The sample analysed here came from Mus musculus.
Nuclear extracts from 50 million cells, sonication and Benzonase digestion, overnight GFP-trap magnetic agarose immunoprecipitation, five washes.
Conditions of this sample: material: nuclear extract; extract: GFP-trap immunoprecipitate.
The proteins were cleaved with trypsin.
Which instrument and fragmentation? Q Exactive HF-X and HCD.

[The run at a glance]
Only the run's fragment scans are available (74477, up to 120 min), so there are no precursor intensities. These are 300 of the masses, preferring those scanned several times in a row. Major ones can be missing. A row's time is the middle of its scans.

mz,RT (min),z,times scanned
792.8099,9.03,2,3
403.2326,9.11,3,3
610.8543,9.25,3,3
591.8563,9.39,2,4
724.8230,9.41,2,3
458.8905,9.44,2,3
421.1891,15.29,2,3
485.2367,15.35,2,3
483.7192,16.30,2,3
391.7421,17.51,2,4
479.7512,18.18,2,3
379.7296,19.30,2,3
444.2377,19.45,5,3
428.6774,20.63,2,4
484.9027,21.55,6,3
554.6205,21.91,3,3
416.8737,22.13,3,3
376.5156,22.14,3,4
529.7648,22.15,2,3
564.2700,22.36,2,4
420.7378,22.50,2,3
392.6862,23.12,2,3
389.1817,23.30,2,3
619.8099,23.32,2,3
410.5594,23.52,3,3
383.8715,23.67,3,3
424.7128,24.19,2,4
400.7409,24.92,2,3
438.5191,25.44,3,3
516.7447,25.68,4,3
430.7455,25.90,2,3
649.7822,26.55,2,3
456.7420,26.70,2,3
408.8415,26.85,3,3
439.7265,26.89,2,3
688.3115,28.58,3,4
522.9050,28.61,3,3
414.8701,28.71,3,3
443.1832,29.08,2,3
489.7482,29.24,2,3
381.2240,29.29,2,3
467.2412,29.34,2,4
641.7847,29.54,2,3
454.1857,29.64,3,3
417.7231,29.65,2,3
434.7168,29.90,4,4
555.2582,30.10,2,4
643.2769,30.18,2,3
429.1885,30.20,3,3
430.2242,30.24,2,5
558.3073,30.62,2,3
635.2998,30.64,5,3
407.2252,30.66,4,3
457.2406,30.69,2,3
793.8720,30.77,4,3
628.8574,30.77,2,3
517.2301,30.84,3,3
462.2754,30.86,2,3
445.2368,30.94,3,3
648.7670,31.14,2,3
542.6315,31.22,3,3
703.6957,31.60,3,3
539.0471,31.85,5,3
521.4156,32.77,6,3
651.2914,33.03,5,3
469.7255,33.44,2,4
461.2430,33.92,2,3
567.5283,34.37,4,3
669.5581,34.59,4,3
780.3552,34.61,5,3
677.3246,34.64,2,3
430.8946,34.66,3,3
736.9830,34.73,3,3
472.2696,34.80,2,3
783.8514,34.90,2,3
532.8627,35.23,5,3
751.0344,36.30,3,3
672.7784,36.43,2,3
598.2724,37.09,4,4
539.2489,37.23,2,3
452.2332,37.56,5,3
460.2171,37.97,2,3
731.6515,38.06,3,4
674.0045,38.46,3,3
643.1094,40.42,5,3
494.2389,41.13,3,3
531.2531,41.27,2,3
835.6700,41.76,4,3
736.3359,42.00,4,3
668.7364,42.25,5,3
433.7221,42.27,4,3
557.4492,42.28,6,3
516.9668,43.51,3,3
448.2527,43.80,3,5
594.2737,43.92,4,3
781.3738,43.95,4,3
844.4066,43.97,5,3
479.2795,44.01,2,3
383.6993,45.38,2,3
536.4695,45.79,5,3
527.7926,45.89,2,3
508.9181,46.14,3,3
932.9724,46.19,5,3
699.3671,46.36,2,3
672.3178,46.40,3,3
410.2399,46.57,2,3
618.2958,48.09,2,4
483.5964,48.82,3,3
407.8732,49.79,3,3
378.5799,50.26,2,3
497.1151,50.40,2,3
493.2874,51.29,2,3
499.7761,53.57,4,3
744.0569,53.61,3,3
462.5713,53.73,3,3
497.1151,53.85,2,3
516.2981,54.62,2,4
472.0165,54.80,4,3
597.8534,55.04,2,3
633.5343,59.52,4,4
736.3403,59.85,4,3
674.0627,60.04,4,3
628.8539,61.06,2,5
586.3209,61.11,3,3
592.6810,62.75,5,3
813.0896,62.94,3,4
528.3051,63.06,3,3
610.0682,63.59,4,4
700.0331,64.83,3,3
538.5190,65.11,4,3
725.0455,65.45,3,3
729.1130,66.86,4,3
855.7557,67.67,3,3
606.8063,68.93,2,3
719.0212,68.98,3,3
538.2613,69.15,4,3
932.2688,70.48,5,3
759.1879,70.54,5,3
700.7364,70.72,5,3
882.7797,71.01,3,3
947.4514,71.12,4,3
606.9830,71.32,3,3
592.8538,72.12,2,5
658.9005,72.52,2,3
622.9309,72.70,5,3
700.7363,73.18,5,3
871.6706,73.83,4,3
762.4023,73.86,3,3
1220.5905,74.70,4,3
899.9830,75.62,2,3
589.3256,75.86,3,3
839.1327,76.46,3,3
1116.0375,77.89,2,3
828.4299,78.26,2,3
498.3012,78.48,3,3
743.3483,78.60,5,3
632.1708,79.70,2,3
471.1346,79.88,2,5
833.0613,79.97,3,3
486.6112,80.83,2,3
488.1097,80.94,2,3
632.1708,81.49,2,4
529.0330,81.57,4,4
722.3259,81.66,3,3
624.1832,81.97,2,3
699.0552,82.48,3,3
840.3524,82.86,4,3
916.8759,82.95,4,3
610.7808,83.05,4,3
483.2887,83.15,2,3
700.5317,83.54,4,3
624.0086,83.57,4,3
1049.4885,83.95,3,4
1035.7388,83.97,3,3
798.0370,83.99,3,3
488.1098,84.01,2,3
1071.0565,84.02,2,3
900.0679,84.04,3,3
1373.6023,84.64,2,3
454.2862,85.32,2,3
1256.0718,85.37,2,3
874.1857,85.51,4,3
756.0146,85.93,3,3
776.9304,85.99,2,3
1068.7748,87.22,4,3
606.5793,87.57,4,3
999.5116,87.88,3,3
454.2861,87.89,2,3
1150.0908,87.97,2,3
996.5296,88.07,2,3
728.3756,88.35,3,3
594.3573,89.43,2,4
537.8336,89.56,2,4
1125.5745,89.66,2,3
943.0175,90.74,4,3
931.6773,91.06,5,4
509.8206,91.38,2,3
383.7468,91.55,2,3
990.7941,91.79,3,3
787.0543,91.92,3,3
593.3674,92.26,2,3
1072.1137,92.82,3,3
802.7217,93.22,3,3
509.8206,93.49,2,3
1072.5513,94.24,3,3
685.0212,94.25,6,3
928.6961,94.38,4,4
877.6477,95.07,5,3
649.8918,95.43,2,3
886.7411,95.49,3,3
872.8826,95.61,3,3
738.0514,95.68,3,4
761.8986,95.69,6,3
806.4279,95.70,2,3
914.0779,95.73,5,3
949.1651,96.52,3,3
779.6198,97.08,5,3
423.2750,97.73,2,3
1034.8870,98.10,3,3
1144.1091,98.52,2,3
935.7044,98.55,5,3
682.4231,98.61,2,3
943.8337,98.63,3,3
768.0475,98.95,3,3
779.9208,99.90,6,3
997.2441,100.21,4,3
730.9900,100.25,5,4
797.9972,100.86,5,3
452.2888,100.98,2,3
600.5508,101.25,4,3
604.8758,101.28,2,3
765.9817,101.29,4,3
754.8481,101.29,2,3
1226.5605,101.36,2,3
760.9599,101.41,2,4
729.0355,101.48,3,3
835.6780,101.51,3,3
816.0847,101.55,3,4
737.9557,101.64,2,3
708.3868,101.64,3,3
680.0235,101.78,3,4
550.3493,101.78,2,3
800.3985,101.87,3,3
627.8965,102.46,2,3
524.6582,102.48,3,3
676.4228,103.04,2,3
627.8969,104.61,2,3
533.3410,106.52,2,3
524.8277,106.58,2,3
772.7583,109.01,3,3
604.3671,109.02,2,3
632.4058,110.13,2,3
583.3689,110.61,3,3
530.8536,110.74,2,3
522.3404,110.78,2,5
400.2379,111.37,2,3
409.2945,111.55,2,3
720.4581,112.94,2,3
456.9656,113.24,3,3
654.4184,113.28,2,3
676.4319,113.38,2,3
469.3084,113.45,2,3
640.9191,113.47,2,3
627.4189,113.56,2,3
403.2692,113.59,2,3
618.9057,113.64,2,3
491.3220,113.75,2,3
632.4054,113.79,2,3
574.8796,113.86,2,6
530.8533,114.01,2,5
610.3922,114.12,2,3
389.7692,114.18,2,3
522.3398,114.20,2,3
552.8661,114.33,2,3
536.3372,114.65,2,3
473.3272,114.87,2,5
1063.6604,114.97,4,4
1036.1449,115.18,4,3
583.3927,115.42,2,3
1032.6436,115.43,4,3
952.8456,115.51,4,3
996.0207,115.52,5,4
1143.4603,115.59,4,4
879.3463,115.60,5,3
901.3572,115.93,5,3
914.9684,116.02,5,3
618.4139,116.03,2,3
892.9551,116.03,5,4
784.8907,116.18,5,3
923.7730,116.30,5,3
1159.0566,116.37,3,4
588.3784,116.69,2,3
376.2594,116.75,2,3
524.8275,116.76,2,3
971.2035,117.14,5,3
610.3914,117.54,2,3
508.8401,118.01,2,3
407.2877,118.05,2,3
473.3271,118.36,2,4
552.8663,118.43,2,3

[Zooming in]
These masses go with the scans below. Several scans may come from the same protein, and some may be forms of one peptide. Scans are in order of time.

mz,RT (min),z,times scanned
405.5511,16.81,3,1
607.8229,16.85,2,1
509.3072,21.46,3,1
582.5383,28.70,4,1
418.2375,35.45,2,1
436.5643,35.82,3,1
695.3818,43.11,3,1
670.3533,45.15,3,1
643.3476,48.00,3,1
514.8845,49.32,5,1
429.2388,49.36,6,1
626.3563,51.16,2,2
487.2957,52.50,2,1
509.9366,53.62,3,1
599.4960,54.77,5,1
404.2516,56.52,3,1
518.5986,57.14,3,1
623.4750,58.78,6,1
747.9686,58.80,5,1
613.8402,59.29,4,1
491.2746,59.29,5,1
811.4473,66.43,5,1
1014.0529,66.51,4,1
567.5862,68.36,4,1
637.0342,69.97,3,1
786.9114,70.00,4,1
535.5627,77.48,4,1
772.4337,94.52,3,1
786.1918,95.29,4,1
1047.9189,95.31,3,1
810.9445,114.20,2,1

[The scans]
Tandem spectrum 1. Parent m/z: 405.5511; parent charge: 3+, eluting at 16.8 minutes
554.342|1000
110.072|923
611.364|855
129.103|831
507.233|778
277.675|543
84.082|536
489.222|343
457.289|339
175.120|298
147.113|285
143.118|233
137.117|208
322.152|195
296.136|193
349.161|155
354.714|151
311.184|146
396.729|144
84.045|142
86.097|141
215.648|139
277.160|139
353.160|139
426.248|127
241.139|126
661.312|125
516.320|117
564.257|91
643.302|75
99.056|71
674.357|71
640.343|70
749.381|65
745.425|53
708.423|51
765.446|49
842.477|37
Peaks accounted for: 147.11: y1; 457.29: y4; 554.34: y5; 277.68: y5++; 611.36: y6; 708.42: y7; 354.71: y7++; 765.45: y8; 296.14: b3; 353.16: b4; 507.23: b6; 661.31: b8; 129.10: y1-H2O; 489.22: b6-H2O; 643.30: b8-H2O; 322.15: b8-H2O++; 311.18: int PGR; 349.16: int GHGP; 84.08: immonium K-NH3; 110.07: immonium H
Match: TGHGPGPGPGRPK (prob. 0.99)
From: Transcriptional adapter 3 (Tada3, Q8R0L9)

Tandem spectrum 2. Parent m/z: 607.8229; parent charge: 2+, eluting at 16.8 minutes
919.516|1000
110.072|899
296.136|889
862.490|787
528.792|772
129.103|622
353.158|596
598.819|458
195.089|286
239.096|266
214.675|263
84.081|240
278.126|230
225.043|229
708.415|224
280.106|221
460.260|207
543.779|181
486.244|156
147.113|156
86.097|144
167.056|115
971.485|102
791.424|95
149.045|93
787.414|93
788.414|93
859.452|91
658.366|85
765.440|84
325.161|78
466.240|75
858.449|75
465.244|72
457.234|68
Same neutral mass as scan 1, at another charge and at about the same time. Recurring here: that scan's b3, b4, y1, y7 and y8.
Peaks accounted for: 147.11: y1; 708.42: y7; 765.44: y8; 862.49: y9; 919.52: y10; 460.26: y10++; 528.79: y11++; 296.14: b3; 353.16: b4; 971.49: b11; 486.24: b11++; 129.10: y1-H2O; 278.13: b3-H2O; 325.16: a4; 598.82: precursor-H2O++; 195.09: int GH; 84.08: immonium K-NH3; 110.07: immonium H
Match: TGHGPGPGPGRPK (prob. 0.99)
From: Transcriptional adapter 3 (Tada3, Q8R0L9)

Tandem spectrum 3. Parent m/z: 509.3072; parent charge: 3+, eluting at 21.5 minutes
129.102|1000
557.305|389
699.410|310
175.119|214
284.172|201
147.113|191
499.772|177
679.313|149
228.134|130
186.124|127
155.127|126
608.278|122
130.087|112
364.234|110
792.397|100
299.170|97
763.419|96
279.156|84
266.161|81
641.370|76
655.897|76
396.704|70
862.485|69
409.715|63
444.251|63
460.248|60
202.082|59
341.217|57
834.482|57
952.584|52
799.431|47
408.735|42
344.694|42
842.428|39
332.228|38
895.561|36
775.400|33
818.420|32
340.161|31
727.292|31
Peaks accounted for: 147.11: y1; 332.23: y3; 895.56: y9; 952.58: y10; 655.90: y14++; 699.41: y15++; 129.10: y1-H2O; 130.09: y1-NH3
Match: KSSATVGPKAPAVGKK (prob. 0.90)
From: Histone H2AX (H2ax, P27661)

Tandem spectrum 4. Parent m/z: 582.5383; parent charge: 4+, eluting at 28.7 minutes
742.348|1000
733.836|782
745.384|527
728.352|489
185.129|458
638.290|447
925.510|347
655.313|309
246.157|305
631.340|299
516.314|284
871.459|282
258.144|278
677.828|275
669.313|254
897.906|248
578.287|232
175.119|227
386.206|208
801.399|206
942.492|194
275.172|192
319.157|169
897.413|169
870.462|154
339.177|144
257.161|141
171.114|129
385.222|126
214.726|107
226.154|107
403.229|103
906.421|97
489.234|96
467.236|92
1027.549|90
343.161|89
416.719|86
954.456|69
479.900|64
Peaks accounted for: 275.17: y2; 403.23: y3; 516.31: y4; 631.34: y5; 745.38: y6; 801.40: y15++; 655.31: b6; 677.83: b14++; 742.35: b15++; 906.42: b18++; 257.16: y2-H2O; 258.14: y2-NH3; 385.22: y3-H2O; 386.21: y3-NH3; 728.35: y6-NH3; 339.18: b3-NH3; 638.29: b6-NH3; 319.16: b6-H2O++; 669.31: b14-NH3++; 733.84: b15-NH3++; 897.41: b18-H2O++; 897.91: b18-NH3++; 954.46: b19-NH3++; 578.29: precursor-NH3++++; 343.16: int EVN
Match: QARPSDASAARGGEEVNDLQQK (prob. 0.90)
From: Widely-interspaced zinc finger motifs (Wiz, F6ZBR8)

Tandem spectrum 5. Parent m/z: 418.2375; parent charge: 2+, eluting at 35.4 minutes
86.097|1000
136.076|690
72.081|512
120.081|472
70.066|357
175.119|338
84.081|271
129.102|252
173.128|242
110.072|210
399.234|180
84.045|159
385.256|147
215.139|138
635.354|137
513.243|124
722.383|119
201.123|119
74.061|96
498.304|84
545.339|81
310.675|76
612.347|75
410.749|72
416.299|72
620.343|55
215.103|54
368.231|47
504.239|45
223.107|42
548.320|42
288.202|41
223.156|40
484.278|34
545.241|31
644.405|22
Peaks accounted for: 175.12: y1; 288.20: y2; 385.26: y3; 548.32: y4; 635.35: y5; 722.38: y6; 201.12: b2; 368.23: y3-NH3; 173.13: a2; 70.07: immonium P; 86.10: immonium L/I; 136.08: immonium Y
Match: LSSYPIR (prob. 0.99)
From: Nuclear pore complex protein Nup133 (Nup133, Q8R0G9)

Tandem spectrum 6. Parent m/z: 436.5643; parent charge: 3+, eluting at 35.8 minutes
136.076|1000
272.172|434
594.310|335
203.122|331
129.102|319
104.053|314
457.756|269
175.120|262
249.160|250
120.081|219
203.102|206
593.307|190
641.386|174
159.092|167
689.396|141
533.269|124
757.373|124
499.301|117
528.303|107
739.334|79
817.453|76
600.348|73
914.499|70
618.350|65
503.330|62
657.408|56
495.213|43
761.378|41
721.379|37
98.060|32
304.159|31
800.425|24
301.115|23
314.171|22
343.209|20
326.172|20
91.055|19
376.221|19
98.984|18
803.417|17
Peaks accounted for: 175.12: y1; 503.33: y4; 618.35: y5; 689.40: y6; 817.45: y7; 914.50: y8; 457.76: y8++; 600.35: y5-H2O; 800.43: y7-NH3; 203.12: a2; 104.05: immonium M; 136.08: immonium Y
Match: MVYPQADSKLR (prob. 0.99)
From: Nuclear pore complex protein Nup133 (Nup133, Q8R0G9)

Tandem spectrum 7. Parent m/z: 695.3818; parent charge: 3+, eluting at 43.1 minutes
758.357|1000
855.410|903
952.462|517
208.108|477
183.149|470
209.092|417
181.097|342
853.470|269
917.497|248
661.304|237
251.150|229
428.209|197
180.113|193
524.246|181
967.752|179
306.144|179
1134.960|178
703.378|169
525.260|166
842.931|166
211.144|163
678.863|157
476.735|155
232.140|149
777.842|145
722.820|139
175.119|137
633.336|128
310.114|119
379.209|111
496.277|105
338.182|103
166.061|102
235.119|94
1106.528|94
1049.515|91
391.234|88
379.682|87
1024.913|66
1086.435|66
Peaks accounted for: 175.12: y1; 678.86: y13++; 853.47: y16++; 917.50: y17++; 251.15: b2; 379.21: b3
Match: IHQHVLPQGQGMLSGIGRR (prob. 0.60)
From: Nuclear pore complex protein Nup133 (Nup133, Q8R0G9), if the peptide is right

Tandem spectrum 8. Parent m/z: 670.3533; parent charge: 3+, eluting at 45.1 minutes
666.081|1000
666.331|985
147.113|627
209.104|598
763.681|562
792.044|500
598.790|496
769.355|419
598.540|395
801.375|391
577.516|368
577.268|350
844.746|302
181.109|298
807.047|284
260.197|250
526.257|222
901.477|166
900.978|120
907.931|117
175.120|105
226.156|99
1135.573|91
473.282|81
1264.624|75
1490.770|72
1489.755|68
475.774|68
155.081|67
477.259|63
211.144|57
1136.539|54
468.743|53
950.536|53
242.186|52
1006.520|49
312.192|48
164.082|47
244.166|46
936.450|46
Peaks accounted for: 175.12: y1; 473.28: y4; 1006.52: y8; 1135.57: y9; 1264.62: y10; 1489.76: y12; 900.98: y15++; 209.10: b2; 181.11: a2; 901.48: y15++ isotope; 1490.77: y12 isotope
Match: HAPLTPKEEEYLQAQVR (prob. 0.90)
From: DNA (cytosine-5)-methyltransferase 3-like (Dnmt3l, Q9CWR8)

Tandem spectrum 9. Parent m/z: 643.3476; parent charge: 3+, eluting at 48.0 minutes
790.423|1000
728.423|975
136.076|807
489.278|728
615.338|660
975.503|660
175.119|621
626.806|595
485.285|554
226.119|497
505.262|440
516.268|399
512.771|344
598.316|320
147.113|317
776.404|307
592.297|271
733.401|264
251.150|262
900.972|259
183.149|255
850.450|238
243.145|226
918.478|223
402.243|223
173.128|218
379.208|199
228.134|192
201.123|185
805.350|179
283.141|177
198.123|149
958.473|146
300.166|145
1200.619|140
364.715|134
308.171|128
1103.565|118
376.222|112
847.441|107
Peaks accounted for: 175.12: y1; 402.24: y4; 489.28: y5; 733.40: y7; 790.42: y8; 918.48: y9; 975.50: y10; 1103.57: y11; 1200.62: y12; 251.15: b2; 379.21: b3; 516.27: b4; 615.34: b5; 308.17: b5++; 728.42: b6; 364.72: b6++; 598.32: b11++; 958.47: y10-NH3; 592.30: y12-NH3++; 173.13: int LS-CO; 198.12: int PQ-CO; 201.12: int LS; 226.12: int PQ; 228.13: int GIG; 283.14: int PQG
Match: IHQHVLPQGQGMLSGIGR (prob. 0.99)
From: Nuclear pore complex protein Nup133 (Nup133, Q8R0G9)

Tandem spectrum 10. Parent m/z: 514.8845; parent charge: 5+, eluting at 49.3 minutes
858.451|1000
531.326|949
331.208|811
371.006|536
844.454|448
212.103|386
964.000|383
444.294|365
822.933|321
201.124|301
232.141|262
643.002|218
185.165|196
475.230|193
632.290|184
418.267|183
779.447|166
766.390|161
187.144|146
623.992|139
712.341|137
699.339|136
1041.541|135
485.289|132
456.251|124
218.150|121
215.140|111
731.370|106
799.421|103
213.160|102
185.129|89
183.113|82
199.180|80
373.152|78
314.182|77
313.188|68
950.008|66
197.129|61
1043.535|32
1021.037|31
Peaks accounted for: 232.14: y2; 331.21: y3; 444.29: y4; 531.33: y5; 766.39: b15++; 822.93: b16++; 858.45: b17++; 623.99: b19+++; 964.00: b20++; 643.00: b20+++; 314.18: y3-NH3; 183.11: int LS-H2O; 185.13: int LA; 185.17: int LV-CO; 201.12: int LS; 212.10: int PGG; 213.16: int LV
Match: SAGHGRDSDKRPPLGLAPGGLSLVGR (prob. 0.90)
From: Widely-interspaced zinc finger motifs (Wiz, F6ZBR8)

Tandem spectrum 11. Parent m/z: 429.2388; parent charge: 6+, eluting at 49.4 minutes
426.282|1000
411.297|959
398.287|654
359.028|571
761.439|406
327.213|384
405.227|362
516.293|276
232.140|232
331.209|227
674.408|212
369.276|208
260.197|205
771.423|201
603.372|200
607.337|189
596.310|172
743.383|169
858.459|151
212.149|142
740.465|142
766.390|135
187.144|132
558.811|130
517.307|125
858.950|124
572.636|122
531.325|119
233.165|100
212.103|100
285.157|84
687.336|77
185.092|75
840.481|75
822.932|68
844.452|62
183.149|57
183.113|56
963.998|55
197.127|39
Same neutral mass as scan 10, at another charge and at about the same time. Recurring here: that scan's b15++, b16++, b20++, y2, y3 and y5.
Peaks accounted for: 232.14: y2; 331.21: y3; 531.33: y5; 766.39: b15++; 822.93: b16++; 572.64: b17+++; 964.00: b20++
Match: SAGHGRDSDKRPPLGLAPGGLSLVGR (prob. 0.90)
From: Widely-interspaced zinc finger motifs (Wiz, F6ZBR8)
Likely also present: RIGVPSATEIIK (3+), giving 260.20: y2; 327.21: b3; 426.28: b4; 603.37: y5; 674.41: y6; 761.44: y7

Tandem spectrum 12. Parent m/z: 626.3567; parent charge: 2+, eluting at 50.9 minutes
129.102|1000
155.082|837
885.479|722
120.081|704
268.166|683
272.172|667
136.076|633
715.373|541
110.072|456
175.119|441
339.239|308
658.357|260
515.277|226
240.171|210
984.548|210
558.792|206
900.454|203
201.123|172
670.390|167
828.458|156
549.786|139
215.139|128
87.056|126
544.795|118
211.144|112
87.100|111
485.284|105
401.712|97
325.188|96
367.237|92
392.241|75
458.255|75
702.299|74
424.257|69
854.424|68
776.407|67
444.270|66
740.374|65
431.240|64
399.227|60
Peaks accounted for: 175.12: y1; 272.17: y2; 658.36: y6; 715.37: y7; 828.46: y8; 885.48: y9; 984.55: y10; 155.08: b2; 268.17: b3; 367.24: b4; 424.26: b5; 240.17: a3; 339.24: a4; 211.14: int PL; 325.19: int GIGP
Match: GPLVGIGPTSTPR (prob. 0.99)
From: Nuclear pore complex protein Nup133 (Nup133, Q8R0G9)

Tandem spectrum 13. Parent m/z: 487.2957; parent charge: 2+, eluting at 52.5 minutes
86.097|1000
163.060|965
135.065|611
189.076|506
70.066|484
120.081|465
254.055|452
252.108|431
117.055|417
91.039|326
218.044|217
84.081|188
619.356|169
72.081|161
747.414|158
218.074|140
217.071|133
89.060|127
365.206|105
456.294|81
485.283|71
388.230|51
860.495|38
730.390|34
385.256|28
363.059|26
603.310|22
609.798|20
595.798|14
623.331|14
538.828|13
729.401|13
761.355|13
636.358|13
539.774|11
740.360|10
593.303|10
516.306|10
Peaks accounted for: 385.26: y3; 456.29: y4; 619.36: y5; 747.41: y6; 860.50: y7; 730.39: y6-NH3; 70.07: immonium P; 86.10: immonium L/I
Match: ILQYALPR (prob. 0.99)
From: DNA (cytosine-5)-methyltransferase 3-like (Dnmt3l, Q9CWR8)

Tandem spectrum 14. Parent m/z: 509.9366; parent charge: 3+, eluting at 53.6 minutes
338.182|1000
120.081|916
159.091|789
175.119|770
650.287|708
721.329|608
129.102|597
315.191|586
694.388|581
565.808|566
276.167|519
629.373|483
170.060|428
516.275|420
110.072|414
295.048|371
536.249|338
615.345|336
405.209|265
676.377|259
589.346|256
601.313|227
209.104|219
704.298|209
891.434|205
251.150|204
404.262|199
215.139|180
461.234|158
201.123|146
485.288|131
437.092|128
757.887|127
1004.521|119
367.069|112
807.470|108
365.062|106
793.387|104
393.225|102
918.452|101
Peaks accounted for: 175.12: y1; 276.17: y2; 405.21: y3; 536.25: y4; 650.29: y5; 721.33: y6; 891.43: y8; 1004.52: y9; 209.10: b2; 694.39: b7; 807.47: b8; 704.30: y6-NH3; 601.31: y11-NH3++; 676.38: b7-H2O; 110.07: immonium H
Match: AHTTLLGLANMETR (prob. 0.99)
From: Nuclear pore complex protein Nup133 (Nup133, Q8R0G9)

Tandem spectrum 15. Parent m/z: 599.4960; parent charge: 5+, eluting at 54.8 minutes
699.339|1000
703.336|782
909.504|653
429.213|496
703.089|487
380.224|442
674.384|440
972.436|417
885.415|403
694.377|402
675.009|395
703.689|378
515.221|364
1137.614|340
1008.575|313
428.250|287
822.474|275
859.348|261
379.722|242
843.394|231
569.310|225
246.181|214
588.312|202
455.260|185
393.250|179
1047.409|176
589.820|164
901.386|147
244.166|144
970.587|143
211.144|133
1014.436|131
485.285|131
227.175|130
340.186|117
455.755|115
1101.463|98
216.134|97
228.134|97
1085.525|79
Peaks accounted for: 246.18: y2; 393.25: y3; 694.38: y6; 822.47: y7; 909.50: y8; 455.26: y8++; 1008.58: y9; 1137.61: y10; 569.31: y10++; 674.38: y12++; 588.31: y16+++; 703.69: y20+++; 699.34: b6; 885.42: b7; 211.14: int PI; 216.13: int SK; 340.19: int PIE; 515.22: int QRDD
Match: ALQRDDWSGSDGKDDPIEVSKDSVFVK (prob. 0.90)
From: Nuclear pore complex protein Nup133 (Nup133, Q8R0G9)

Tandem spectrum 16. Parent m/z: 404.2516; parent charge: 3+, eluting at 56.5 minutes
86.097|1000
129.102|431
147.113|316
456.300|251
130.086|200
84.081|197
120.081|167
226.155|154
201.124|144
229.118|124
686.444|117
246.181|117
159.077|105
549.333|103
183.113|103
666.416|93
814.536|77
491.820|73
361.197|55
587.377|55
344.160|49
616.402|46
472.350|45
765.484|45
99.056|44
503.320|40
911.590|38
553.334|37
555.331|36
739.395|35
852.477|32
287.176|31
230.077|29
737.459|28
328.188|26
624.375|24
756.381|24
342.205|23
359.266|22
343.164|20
Peaks accounted for: 147.11: y1; 246.18: y2; 359.27: y3; 472.35: y4; 587.38: y5; 686.44: y6; 814.54: y7; 911.59: y8; 456.30: y8++; 491.82: y9++; 549.33: y10++; 229.12: b2; 624.38: b6; 739.40: b7; 852.48: b8; 129.10: y1-H2O; 130.09: y1-NH3; 361.20: b7-H2O++; 201.12: a2; 226.16: int PK; 328.19: int VDL; 342.21: int DLL; 553.33: int PKVDL; 666.42: int PKVDLL; 84.08: immonium K-NH3; 86.10: immonium L/I
Match: LDAPKVDLLVK (prob. 0.99)
From: DNA (cytosine-5)-methyltransferase 3-like (Dnmt3l, Q9CWR8)

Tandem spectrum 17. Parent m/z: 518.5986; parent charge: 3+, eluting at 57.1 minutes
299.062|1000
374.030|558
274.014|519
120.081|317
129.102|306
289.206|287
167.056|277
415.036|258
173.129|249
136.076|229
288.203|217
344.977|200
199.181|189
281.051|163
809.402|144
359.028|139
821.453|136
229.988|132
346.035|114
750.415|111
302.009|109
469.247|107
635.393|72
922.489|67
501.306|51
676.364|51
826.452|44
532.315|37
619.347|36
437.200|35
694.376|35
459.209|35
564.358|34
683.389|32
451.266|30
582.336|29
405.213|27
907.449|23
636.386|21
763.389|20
Peaks accounted for: 532.32: y6; 619.35: y7; 676.36: y8; 763.39: y9; 907.45: y11; 405.21: b4; 129.10: y1-H2O; 173.13: a2; 120.08: immonium F
Match: SLGFLESGSGSGGGTLK (prob. 0.90)
From: DNA (cytosine-5)-methyltransferase 3-like (Dnmt3l, Q9CWR8)

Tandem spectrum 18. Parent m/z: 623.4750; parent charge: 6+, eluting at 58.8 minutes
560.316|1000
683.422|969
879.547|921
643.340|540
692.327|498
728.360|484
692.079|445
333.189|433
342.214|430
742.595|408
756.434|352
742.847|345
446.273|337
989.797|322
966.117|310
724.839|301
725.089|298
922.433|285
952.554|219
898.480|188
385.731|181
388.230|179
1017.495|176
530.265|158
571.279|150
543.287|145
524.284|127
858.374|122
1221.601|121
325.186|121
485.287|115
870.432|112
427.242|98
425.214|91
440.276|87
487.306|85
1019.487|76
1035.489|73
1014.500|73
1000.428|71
Peaks accounted for: 333.19: y3; 446.27: y4; 560.32: y5; 385.73: y7++; 543.29: y15+++; 898.48: b8; 1221.60: b11; 728.36: b13++; 325.19: int PLN
Match: REMLPGTLHGEPHPSEGPWGTPREDMAPLNLSAR (prob. 0.60)
From: Widely-interspaced zinc finger motifs (Wiz, F6ZBR8), if the peptide is right

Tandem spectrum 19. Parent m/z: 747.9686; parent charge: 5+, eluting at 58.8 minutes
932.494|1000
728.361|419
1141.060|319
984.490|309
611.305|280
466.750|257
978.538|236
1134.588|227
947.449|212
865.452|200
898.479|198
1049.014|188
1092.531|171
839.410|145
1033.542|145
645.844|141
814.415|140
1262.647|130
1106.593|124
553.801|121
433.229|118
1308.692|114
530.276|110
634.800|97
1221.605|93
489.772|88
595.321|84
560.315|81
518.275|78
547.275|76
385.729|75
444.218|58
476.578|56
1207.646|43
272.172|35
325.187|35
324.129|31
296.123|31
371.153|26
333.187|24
Peaks accounted for: 333.19: y3; 560.32: y5; 385.73: y7++; 814.42: y15++; 984.49: y18++; 1049.01: y19++; 1092.53: y20++; 1141.06: y21++; 530.28: b4; 898.48: b8; 518.28: b9++; 1221.61: b11; 611.31: b11++; 728.36: b13++; 547.28: b15+++; 324.13: int HGE; 325.19: int PLN; 371.15: int PSEG
Match: REMLPGTLHGEPHPSEGPWGTPREDMAPLNLSAR (prob. 0.90)
From: Widely-interspaced zinc finger motifs (Wiz, F6ZBR8)
Likely also present: TEGRPPNILQTTPQNTGFLR (3+), giving 444.22: b4; 865.45: b8; 932.49: y8; 978.54: b9; 1033.54: y9; 1106.59: b10; 1134.59: y10; 1207.65: b11; 1262.65: y11; 1308.69: b12

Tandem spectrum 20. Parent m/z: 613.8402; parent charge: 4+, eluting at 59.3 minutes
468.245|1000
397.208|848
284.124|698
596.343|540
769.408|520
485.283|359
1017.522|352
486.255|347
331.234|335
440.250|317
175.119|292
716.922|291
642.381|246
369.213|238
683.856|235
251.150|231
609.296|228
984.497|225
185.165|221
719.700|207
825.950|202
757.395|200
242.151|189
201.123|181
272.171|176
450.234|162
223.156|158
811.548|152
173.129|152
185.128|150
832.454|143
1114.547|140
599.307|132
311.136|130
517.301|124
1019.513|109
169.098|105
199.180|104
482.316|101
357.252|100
Peaks accounted for: 175.12: y1; 482.32: y8++; 716.92: y13++; 251.15: b2; 609.30: b6; 223.16: a2
Match: HLGVSDPDAKGSPIDVLHGLIRR (prob. 0.60)
From: Widely-interspaced zinc finger motifs (Wiz, F6ZBR8), if the peptide is right

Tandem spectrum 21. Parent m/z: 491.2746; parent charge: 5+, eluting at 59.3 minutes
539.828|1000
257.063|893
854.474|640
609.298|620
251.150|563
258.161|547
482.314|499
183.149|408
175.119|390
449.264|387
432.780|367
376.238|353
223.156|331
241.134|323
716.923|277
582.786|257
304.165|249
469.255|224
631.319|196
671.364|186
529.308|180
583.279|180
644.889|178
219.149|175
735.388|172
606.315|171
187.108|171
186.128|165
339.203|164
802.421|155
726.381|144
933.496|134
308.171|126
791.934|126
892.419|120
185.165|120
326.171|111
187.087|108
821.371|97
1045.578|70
Peaks accounted for: 175.12: y1; 376.24: y6++; 432.78: y7++; 482.31: y8++; 539.83: y9++; 716.92: y13++; 251.15: b2; 308.17: b3; 609.30: b6; 892.42: b9; 582.79: b12++; 223.16: a2; 187.11: int VS; 326.17: int PID
Match: HLGVSDPDAKGSPIDVLHGLIRR (prob. 0.99)
From: Widely-interspaced zinc finger motifs (Wiz, F6ZBR8)

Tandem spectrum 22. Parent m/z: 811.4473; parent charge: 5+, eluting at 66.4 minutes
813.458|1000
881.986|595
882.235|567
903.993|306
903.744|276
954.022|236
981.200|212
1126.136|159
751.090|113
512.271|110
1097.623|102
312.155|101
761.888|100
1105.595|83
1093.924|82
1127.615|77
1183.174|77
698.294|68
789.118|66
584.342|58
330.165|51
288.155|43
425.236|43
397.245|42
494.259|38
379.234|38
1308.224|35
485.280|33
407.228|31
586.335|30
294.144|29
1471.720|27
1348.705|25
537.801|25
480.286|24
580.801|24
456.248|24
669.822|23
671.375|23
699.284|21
Peaks accounted for: 480.29: y8++; 537.80: y9++; 1097.62: y19++; 1126.14: y20++; 751.09: y20+++; 330.17: b3; 312.16: b3-H2O; 425.24: b4-H2O; 512.27: b5-H2O; 1105.60: b23-H2O++
Match: ELSLSPITGSKPSAASYLGPVATKRPLQEDRFLPAEVK (prob. 0.60)
From: Widely-interspaced zinc finger motifs (Wiz, F6ZBR8), if the peptide is right

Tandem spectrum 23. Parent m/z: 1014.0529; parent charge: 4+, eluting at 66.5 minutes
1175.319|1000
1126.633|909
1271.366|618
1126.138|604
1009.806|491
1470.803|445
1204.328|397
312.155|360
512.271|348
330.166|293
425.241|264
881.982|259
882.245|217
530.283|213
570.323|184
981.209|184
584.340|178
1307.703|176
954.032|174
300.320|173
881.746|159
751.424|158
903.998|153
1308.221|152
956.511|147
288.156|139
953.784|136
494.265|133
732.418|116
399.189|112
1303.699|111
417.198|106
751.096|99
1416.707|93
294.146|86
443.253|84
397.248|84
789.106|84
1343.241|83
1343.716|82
Peaks accounted for: 1126.14: y20++; 751.10: y20+++; 1307.70: y23++; 1343.24: y24++; 1470.80: y27++; 1175.32: y33+++; 1204.33: y34+++; 330.17: b3; 443.25: b4; 530.28: b5; 312.16: b3-H2O; 425.24: b4-H2O; 512.27: b5-H2O; 1009.81: precursor-NH3++++; 288.16: int SLS; 584.34: int PITGSK; 751.42: y20+++ isotope; 1126.63: y20++ isotope
Match: ELSLSPITGSKPSAASYLGPVATKRPLQEDRFLPAEVK (prob. 0.60)
From: Widely-interspaced zinc finger motifs (Wiz, F6ZBR8), if the peptide is right

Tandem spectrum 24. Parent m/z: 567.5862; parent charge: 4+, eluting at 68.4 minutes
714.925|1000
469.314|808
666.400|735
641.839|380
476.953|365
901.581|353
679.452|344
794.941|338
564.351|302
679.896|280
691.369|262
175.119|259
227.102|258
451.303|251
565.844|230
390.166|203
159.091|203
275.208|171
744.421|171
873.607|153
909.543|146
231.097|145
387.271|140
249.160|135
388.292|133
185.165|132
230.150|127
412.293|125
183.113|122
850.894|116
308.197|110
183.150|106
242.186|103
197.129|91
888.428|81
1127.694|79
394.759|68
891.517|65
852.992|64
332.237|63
Peaks accounted for: 275.21: y2; 388.29: y3; 565.84: y10++; 679.90: y12++; 744.42: y13++; 794.94: y14++; 412.29: b4; 469.31: b5; 679.45: b7; 909.54: b9; 451.30: b5-H2O
Match: KGLIGPLTELDTKDVDALLKK (prob. 0.90)
From: Transcriptional adapter 3 (Tada3, Q8R0L9)

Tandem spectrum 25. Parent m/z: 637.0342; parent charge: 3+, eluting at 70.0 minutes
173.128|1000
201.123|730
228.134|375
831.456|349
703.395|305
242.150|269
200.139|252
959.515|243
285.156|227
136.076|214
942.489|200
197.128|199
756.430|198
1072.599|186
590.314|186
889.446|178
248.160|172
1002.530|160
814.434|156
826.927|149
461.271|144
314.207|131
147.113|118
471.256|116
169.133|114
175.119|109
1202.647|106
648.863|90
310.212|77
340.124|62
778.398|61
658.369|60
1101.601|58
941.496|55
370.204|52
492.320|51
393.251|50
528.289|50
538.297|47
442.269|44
Peaks accounted for: 175.12: y1; 889.45: y8; 1002.53: y9; 1101.60: y10; 1202.65: y11; 658.37: y12++; 756.43: y14++; 228.13: b2; 285.16: b3; 200.14: a2; 310.21: int IPV
Match: NLGIPVITVLGDSKNNVR (prob. 0.99)
From: Cytoskeleton-associated protein 5 (Ckap5, A2AGT5)
Likely also present: SLLQQLENVTK (2+), giving 147.11: y1; 201.12: b2; 248.16: y2; 314.21: b3; 442.27: b4; 461.27: y4; 590.31: y5; 703.40: y6; 831.46: y7; 959.52: y8; 1072.60: y9

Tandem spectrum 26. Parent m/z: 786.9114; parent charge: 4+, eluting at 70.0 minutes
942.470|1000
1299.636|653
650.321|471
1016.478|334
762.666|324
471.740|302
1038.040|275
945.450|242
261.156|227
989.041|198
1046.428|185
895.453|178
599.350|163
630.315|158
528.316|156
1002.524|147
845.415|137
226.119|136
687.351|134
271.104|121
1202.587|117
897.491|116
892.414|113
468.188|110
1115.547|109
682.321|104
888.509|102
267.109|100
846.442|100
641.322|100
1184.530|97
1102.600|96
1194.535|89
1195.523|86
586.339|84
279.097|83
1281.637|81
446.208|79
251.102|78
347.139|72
Peaks accounted for: 261.16: y2; 528.32: y5; 599.35: y6; 845.42: y8; 942.47: y9; 471.74: y9++; 895.45: b17++; 1002.52: b19++; 1038.04: b20++; 271.10: b3-H3PO4; 989.04: b20-H3PO4++
Match: SNS[+79.9663]PKEFLAGAARPGLLTLAKPMDAPAVNK (prob. 0.70) or S[+79.9663]NSPKEFLAGAARPGLLTLAKPMDAPAVNK (prob. 0.15)
The fragments leave the site open.
From: Widely-interspaced zinc finger motifs (Wiz, F6ZBR8)

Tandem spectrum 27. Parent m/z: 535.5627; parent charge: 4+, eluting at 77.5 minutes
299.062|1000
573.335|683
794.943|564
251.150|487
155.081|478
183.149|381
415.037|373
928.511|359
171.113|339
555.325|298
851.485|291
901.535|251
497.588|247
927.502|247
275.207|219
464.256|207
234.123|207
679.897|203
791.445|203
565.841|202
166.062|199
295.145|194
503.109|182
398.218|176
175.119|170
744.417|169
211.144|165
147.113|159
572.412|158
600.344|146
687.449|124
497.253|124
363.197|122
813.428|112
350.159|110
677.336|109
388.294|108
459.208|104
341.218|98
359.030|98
Compared with scan 24, the neutral mass is about 128.09 Da lighter. The peaks in common include that scan's y2, y3, y10++, y12++, y13++ and y14++. Shifted by that mass: that scan's b5 to 341.22 (b4 here).
Peaks accounted for: 147.11: y1; 275.21: y2; 388.29: y3; 572.41: y5; 901.54: y8; 565.84: y10++; 679.90: y12++; 744.42: y13++; 794.94: y14++; 851.49: y15++; 600.34: y16+++; 171.11: b2; 341.22: b4; 459.21: int TELD
Match: GLIGPLTELDTKDVDALLKK (prob. 0.99)
From: Transcriptional adapter 3 (Tada3, Q8R0L9)

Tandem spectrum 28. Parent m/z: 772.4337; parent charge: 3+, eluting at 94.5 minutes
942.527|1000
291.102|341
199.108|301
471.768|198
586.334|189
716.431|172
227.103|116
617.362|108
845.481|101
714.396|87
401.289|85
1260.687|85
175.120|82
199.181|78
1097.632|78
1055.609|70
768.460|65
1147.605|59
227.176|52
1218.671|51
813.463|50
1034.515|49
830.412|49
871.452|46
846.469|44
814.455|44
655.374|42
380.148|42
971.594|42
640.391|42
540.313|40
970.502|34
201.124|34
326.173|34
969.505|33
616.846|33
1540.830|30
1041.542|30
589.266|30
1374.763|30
Peaks accounted for: 175.12: y1; 401.29: y3; 617.36: y5; 716.43: y6; 845.48: y7; 942.53: y8; 471.77: y8++; 1055.61: y9; 1218.67: y10; 227.18: b2; 768.46: b7; 1097.63: b10; 1260.69: b11; 540.31: b10-H2O++; 199.18: a2; 199.11: int PE-CO; 201.12: int LS; 227.10: int PE; 326.17: int PEV; 380.15: int SEY
Match: LIKDGIQLSEYLPEVTDLLR (prob. 0.99)
From: Nuclear pore complex protein Nup133 (Nup133, Q8R0G9)

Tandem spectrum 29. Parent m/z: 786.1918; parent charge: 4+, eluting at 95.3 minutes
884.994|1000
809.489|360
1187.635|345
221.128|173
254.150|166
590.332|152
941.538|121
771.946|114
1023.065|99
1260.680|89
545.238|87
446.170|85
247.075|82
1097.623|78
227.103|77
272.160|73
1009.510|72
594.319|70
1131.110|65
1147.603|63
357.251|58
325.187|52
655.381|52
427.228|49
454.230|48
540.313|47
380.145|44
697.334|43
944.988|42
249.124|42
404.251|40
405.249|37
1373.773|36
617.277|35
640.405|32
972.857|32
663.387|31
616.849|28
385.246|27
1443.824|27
Compared with scan 28, the neutral mass is about 826.46 Da heavier. Recurring here: that scan's b10 and b11. Moved by the same mass, divided by the ion's charge: scan 28's y5 to 1443.82 (y13 here), y8++ to 884.99 (y16++ here).
Peaks accounted for: 404.25: y4; 1443.82: y13; 771.95: y14++; 884.99: y16++; 590.33: y16+++; 941.54: y17++; 1023.07: y18++; 1131.11: y20++; 1187.64: y21++; 640.41: b6; 1097.62: b10; 1260.68: b11; 1373.77: b12; 540.31: b10-H2O++; 227.10: int PE; 380.15: int SEY
Match: LIKDGIQLSEYLPEVTDLLRAEQLGSLK (prob. 0.90)
From: Nuclear pore complex protein Nup133 (Nup133, Q8R0G9)

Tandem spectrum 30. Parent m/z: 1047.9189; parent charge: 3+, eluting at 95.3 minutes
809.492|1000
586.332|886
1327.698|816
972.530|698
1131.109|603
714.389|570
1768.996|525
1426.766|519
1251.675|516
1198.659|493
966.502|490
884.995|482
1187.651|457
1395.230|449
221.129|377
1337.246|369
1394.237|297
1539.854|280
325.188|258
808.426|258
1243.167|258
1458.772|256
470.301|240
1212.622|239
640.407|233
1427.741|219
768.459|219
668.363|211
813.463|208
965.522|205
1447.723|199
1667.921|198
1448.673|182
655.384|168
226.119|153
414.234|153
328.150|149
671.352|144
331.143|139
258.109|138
Same neutral mass as scan 29, in a different charge state and at about the same time. The peaks in common include scan 29's b6, y16++, y20++ and y21++.
Peaks accounted for: 1769.00: y16; 885.00: y16++; 1131.11: y20++; 1187.65: y21++; 1251.68: y22++; 1394.24: y25++; 972.53: y26+++; 470.30: b4; 640.41: b6; 768.46: b7; 414.23: y8-H2O++; 1426.77: y13-NH3; 1243.17: y22-NH3++; 1327.70: y24-H2O++
Match: LIKDGIQLSEYLPEVTDLLRAEQLGSLK (prob. 0.60)
From: Nuclear pore complex protein Nup133 (Nup133, Q8R0G9), if the peptide is right

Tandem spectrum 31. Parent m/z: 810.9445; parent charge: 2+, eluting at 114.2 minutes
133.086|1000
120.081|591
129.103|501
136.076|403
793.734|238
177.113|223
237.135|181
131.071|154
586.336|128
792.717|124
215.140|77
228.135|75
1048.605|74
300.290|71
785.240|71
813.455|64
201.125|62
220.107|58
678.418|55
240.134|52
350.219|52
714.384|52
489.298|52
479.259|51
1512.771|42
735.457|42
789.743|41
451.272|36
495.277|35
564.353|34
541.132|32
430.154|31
Peaks accounted for: none
Match: unidentified

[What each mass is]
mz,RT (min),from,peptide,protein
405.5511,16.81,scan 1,TGHGPGPGPGRPK,Tada3
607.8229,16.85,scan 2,TGHGPGPGPGRPK,Tada3
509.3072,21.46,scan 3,KSSATVGPKAPAVGKK,H2ax
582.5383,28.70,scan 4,QARPSDASAARGGEEVNDLQQK,Wiz
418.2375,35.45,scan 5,LSSYPIR,Nup133
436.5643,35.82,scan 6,MVYPQADSKLR,Nup133
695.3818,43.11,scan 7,IHQHVLPQGQGMLSGIGRR (uncertain),"Nup133, if the peptide is right"
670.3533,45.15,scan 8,HAPLTPKEEEYLQAQVR,Dnmt3l
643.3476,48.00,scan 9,IHQHVLPQGQGMLSGIGR,Nup133
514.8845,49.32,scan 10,SAGHGRDSDKRPPLGLAPGGLSLVGR,Wiz
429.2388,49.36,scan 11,SAGHGRDSDKRPPLGLAPGGLSLVGR,Wiz
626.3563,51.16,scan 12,GPLVGIGPTSTPR,Nup133
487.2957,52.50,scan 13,ILQYALPR,Dnmt3l
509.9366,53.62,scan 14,AHTTLLGLANMETR,Nup133
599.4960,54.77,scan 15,ALQRDDWSGSDGKDDPIEVSKDSVFVK,Nup133
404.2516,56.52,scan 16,LDAPKVDLLVK,Dnmt3l
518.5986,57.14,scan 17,SLGFLESGSGSGGGTLK,Dnmt3l
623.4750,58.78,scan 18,REMLPGTLHGEPHPSEGPWGTPREDMAPLNLSAR (uncertain),"Wiz, if the peptide is right"
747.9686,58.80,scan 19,REMLPGTLHGEPHPSEGPWGTPREDMAPLNLSAR,Wiz
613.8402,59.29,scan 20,HLGVSDPDAKGSPIDVLHGLIRR (uncertain),"Wiz, if the peptide is right"
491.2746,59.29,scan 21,HLGVSDPDAKGSPIDVLHGLIRR,Wiz
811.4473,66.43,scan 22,ELSLSPITGSKPSAASYLGPVATKRPLQEDRFLPAEVK (uncertain),"Wiz, if the peptide is right"
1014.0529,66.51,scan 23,ELSLSPITGSKPSAASYLGPVATKRPLQEDRFLPAEVK (uncertain),"Wiz, if the peptide is right"
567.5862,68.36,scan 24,KGLIGPLTELDTKDVDALLKK,Tada3
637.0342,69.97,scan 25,NLGIPVITVLGDSKNNVR,Ckap5
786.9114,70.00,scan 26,SNS[+79.9663]PKEFLAGAARPGLLTLAKPMDAPAVNK (site uncertain),Wiz
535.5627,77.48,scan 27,GLIGPLTELDTKDVDALLKK,Tada3
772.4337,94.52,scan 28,LIKDGIQLSEYLPEVTDLLR,Nup133
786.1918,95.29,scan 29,LIKDGIQLSEYLPEVTDLLRAEQLGSLK,Nup133
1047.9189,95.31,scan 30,LIKDGIQLSEYLPEVTDLLRAEQLGSLK (uncertain),"Nup133, if the peptide is right"
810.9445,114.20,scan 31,unknown,-

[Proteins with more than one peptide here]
- Scans 1, 2, 24 and 27: 3 peptides of Transcriptional adapter 3 (Tada3, Q8R0L9). These scans cover residues 110-122 and 223-243 of its 432 residues.
- Scans 4, 10, 11, 19, 21 and 26: 5 peptides of Widely-interspaced zinc finger motifs (Wiz, F6ZBR8). These scans cover residues 213-242, 346-368, 595-628, 876-901 and 947-968 of its 1059 residues. Scans 18, 20, 22 and 23 may belong here too.
- Scans 5, 6, 9, 12, 14, 15, 28 and 29: 8 peptides of Nuclear pore complex protein Nup133 (Nup133, Q8R0G9). These scans cover residues 18-30, 239-256, 623-629, 787-797, 948-961, 1076-1102 and 1107-1134 of its 1155 residues. Scans 7 and 30 may belong here too.
- Scans 8, 13, 16 and 17: 4 peptides of DNA (cytosine-5)-methyltransferase 3-like (Dnmt3l, Q9CWR8). These scans cover residues 239-255, 302-309, 370-386 and 391-401 of its 421 residues.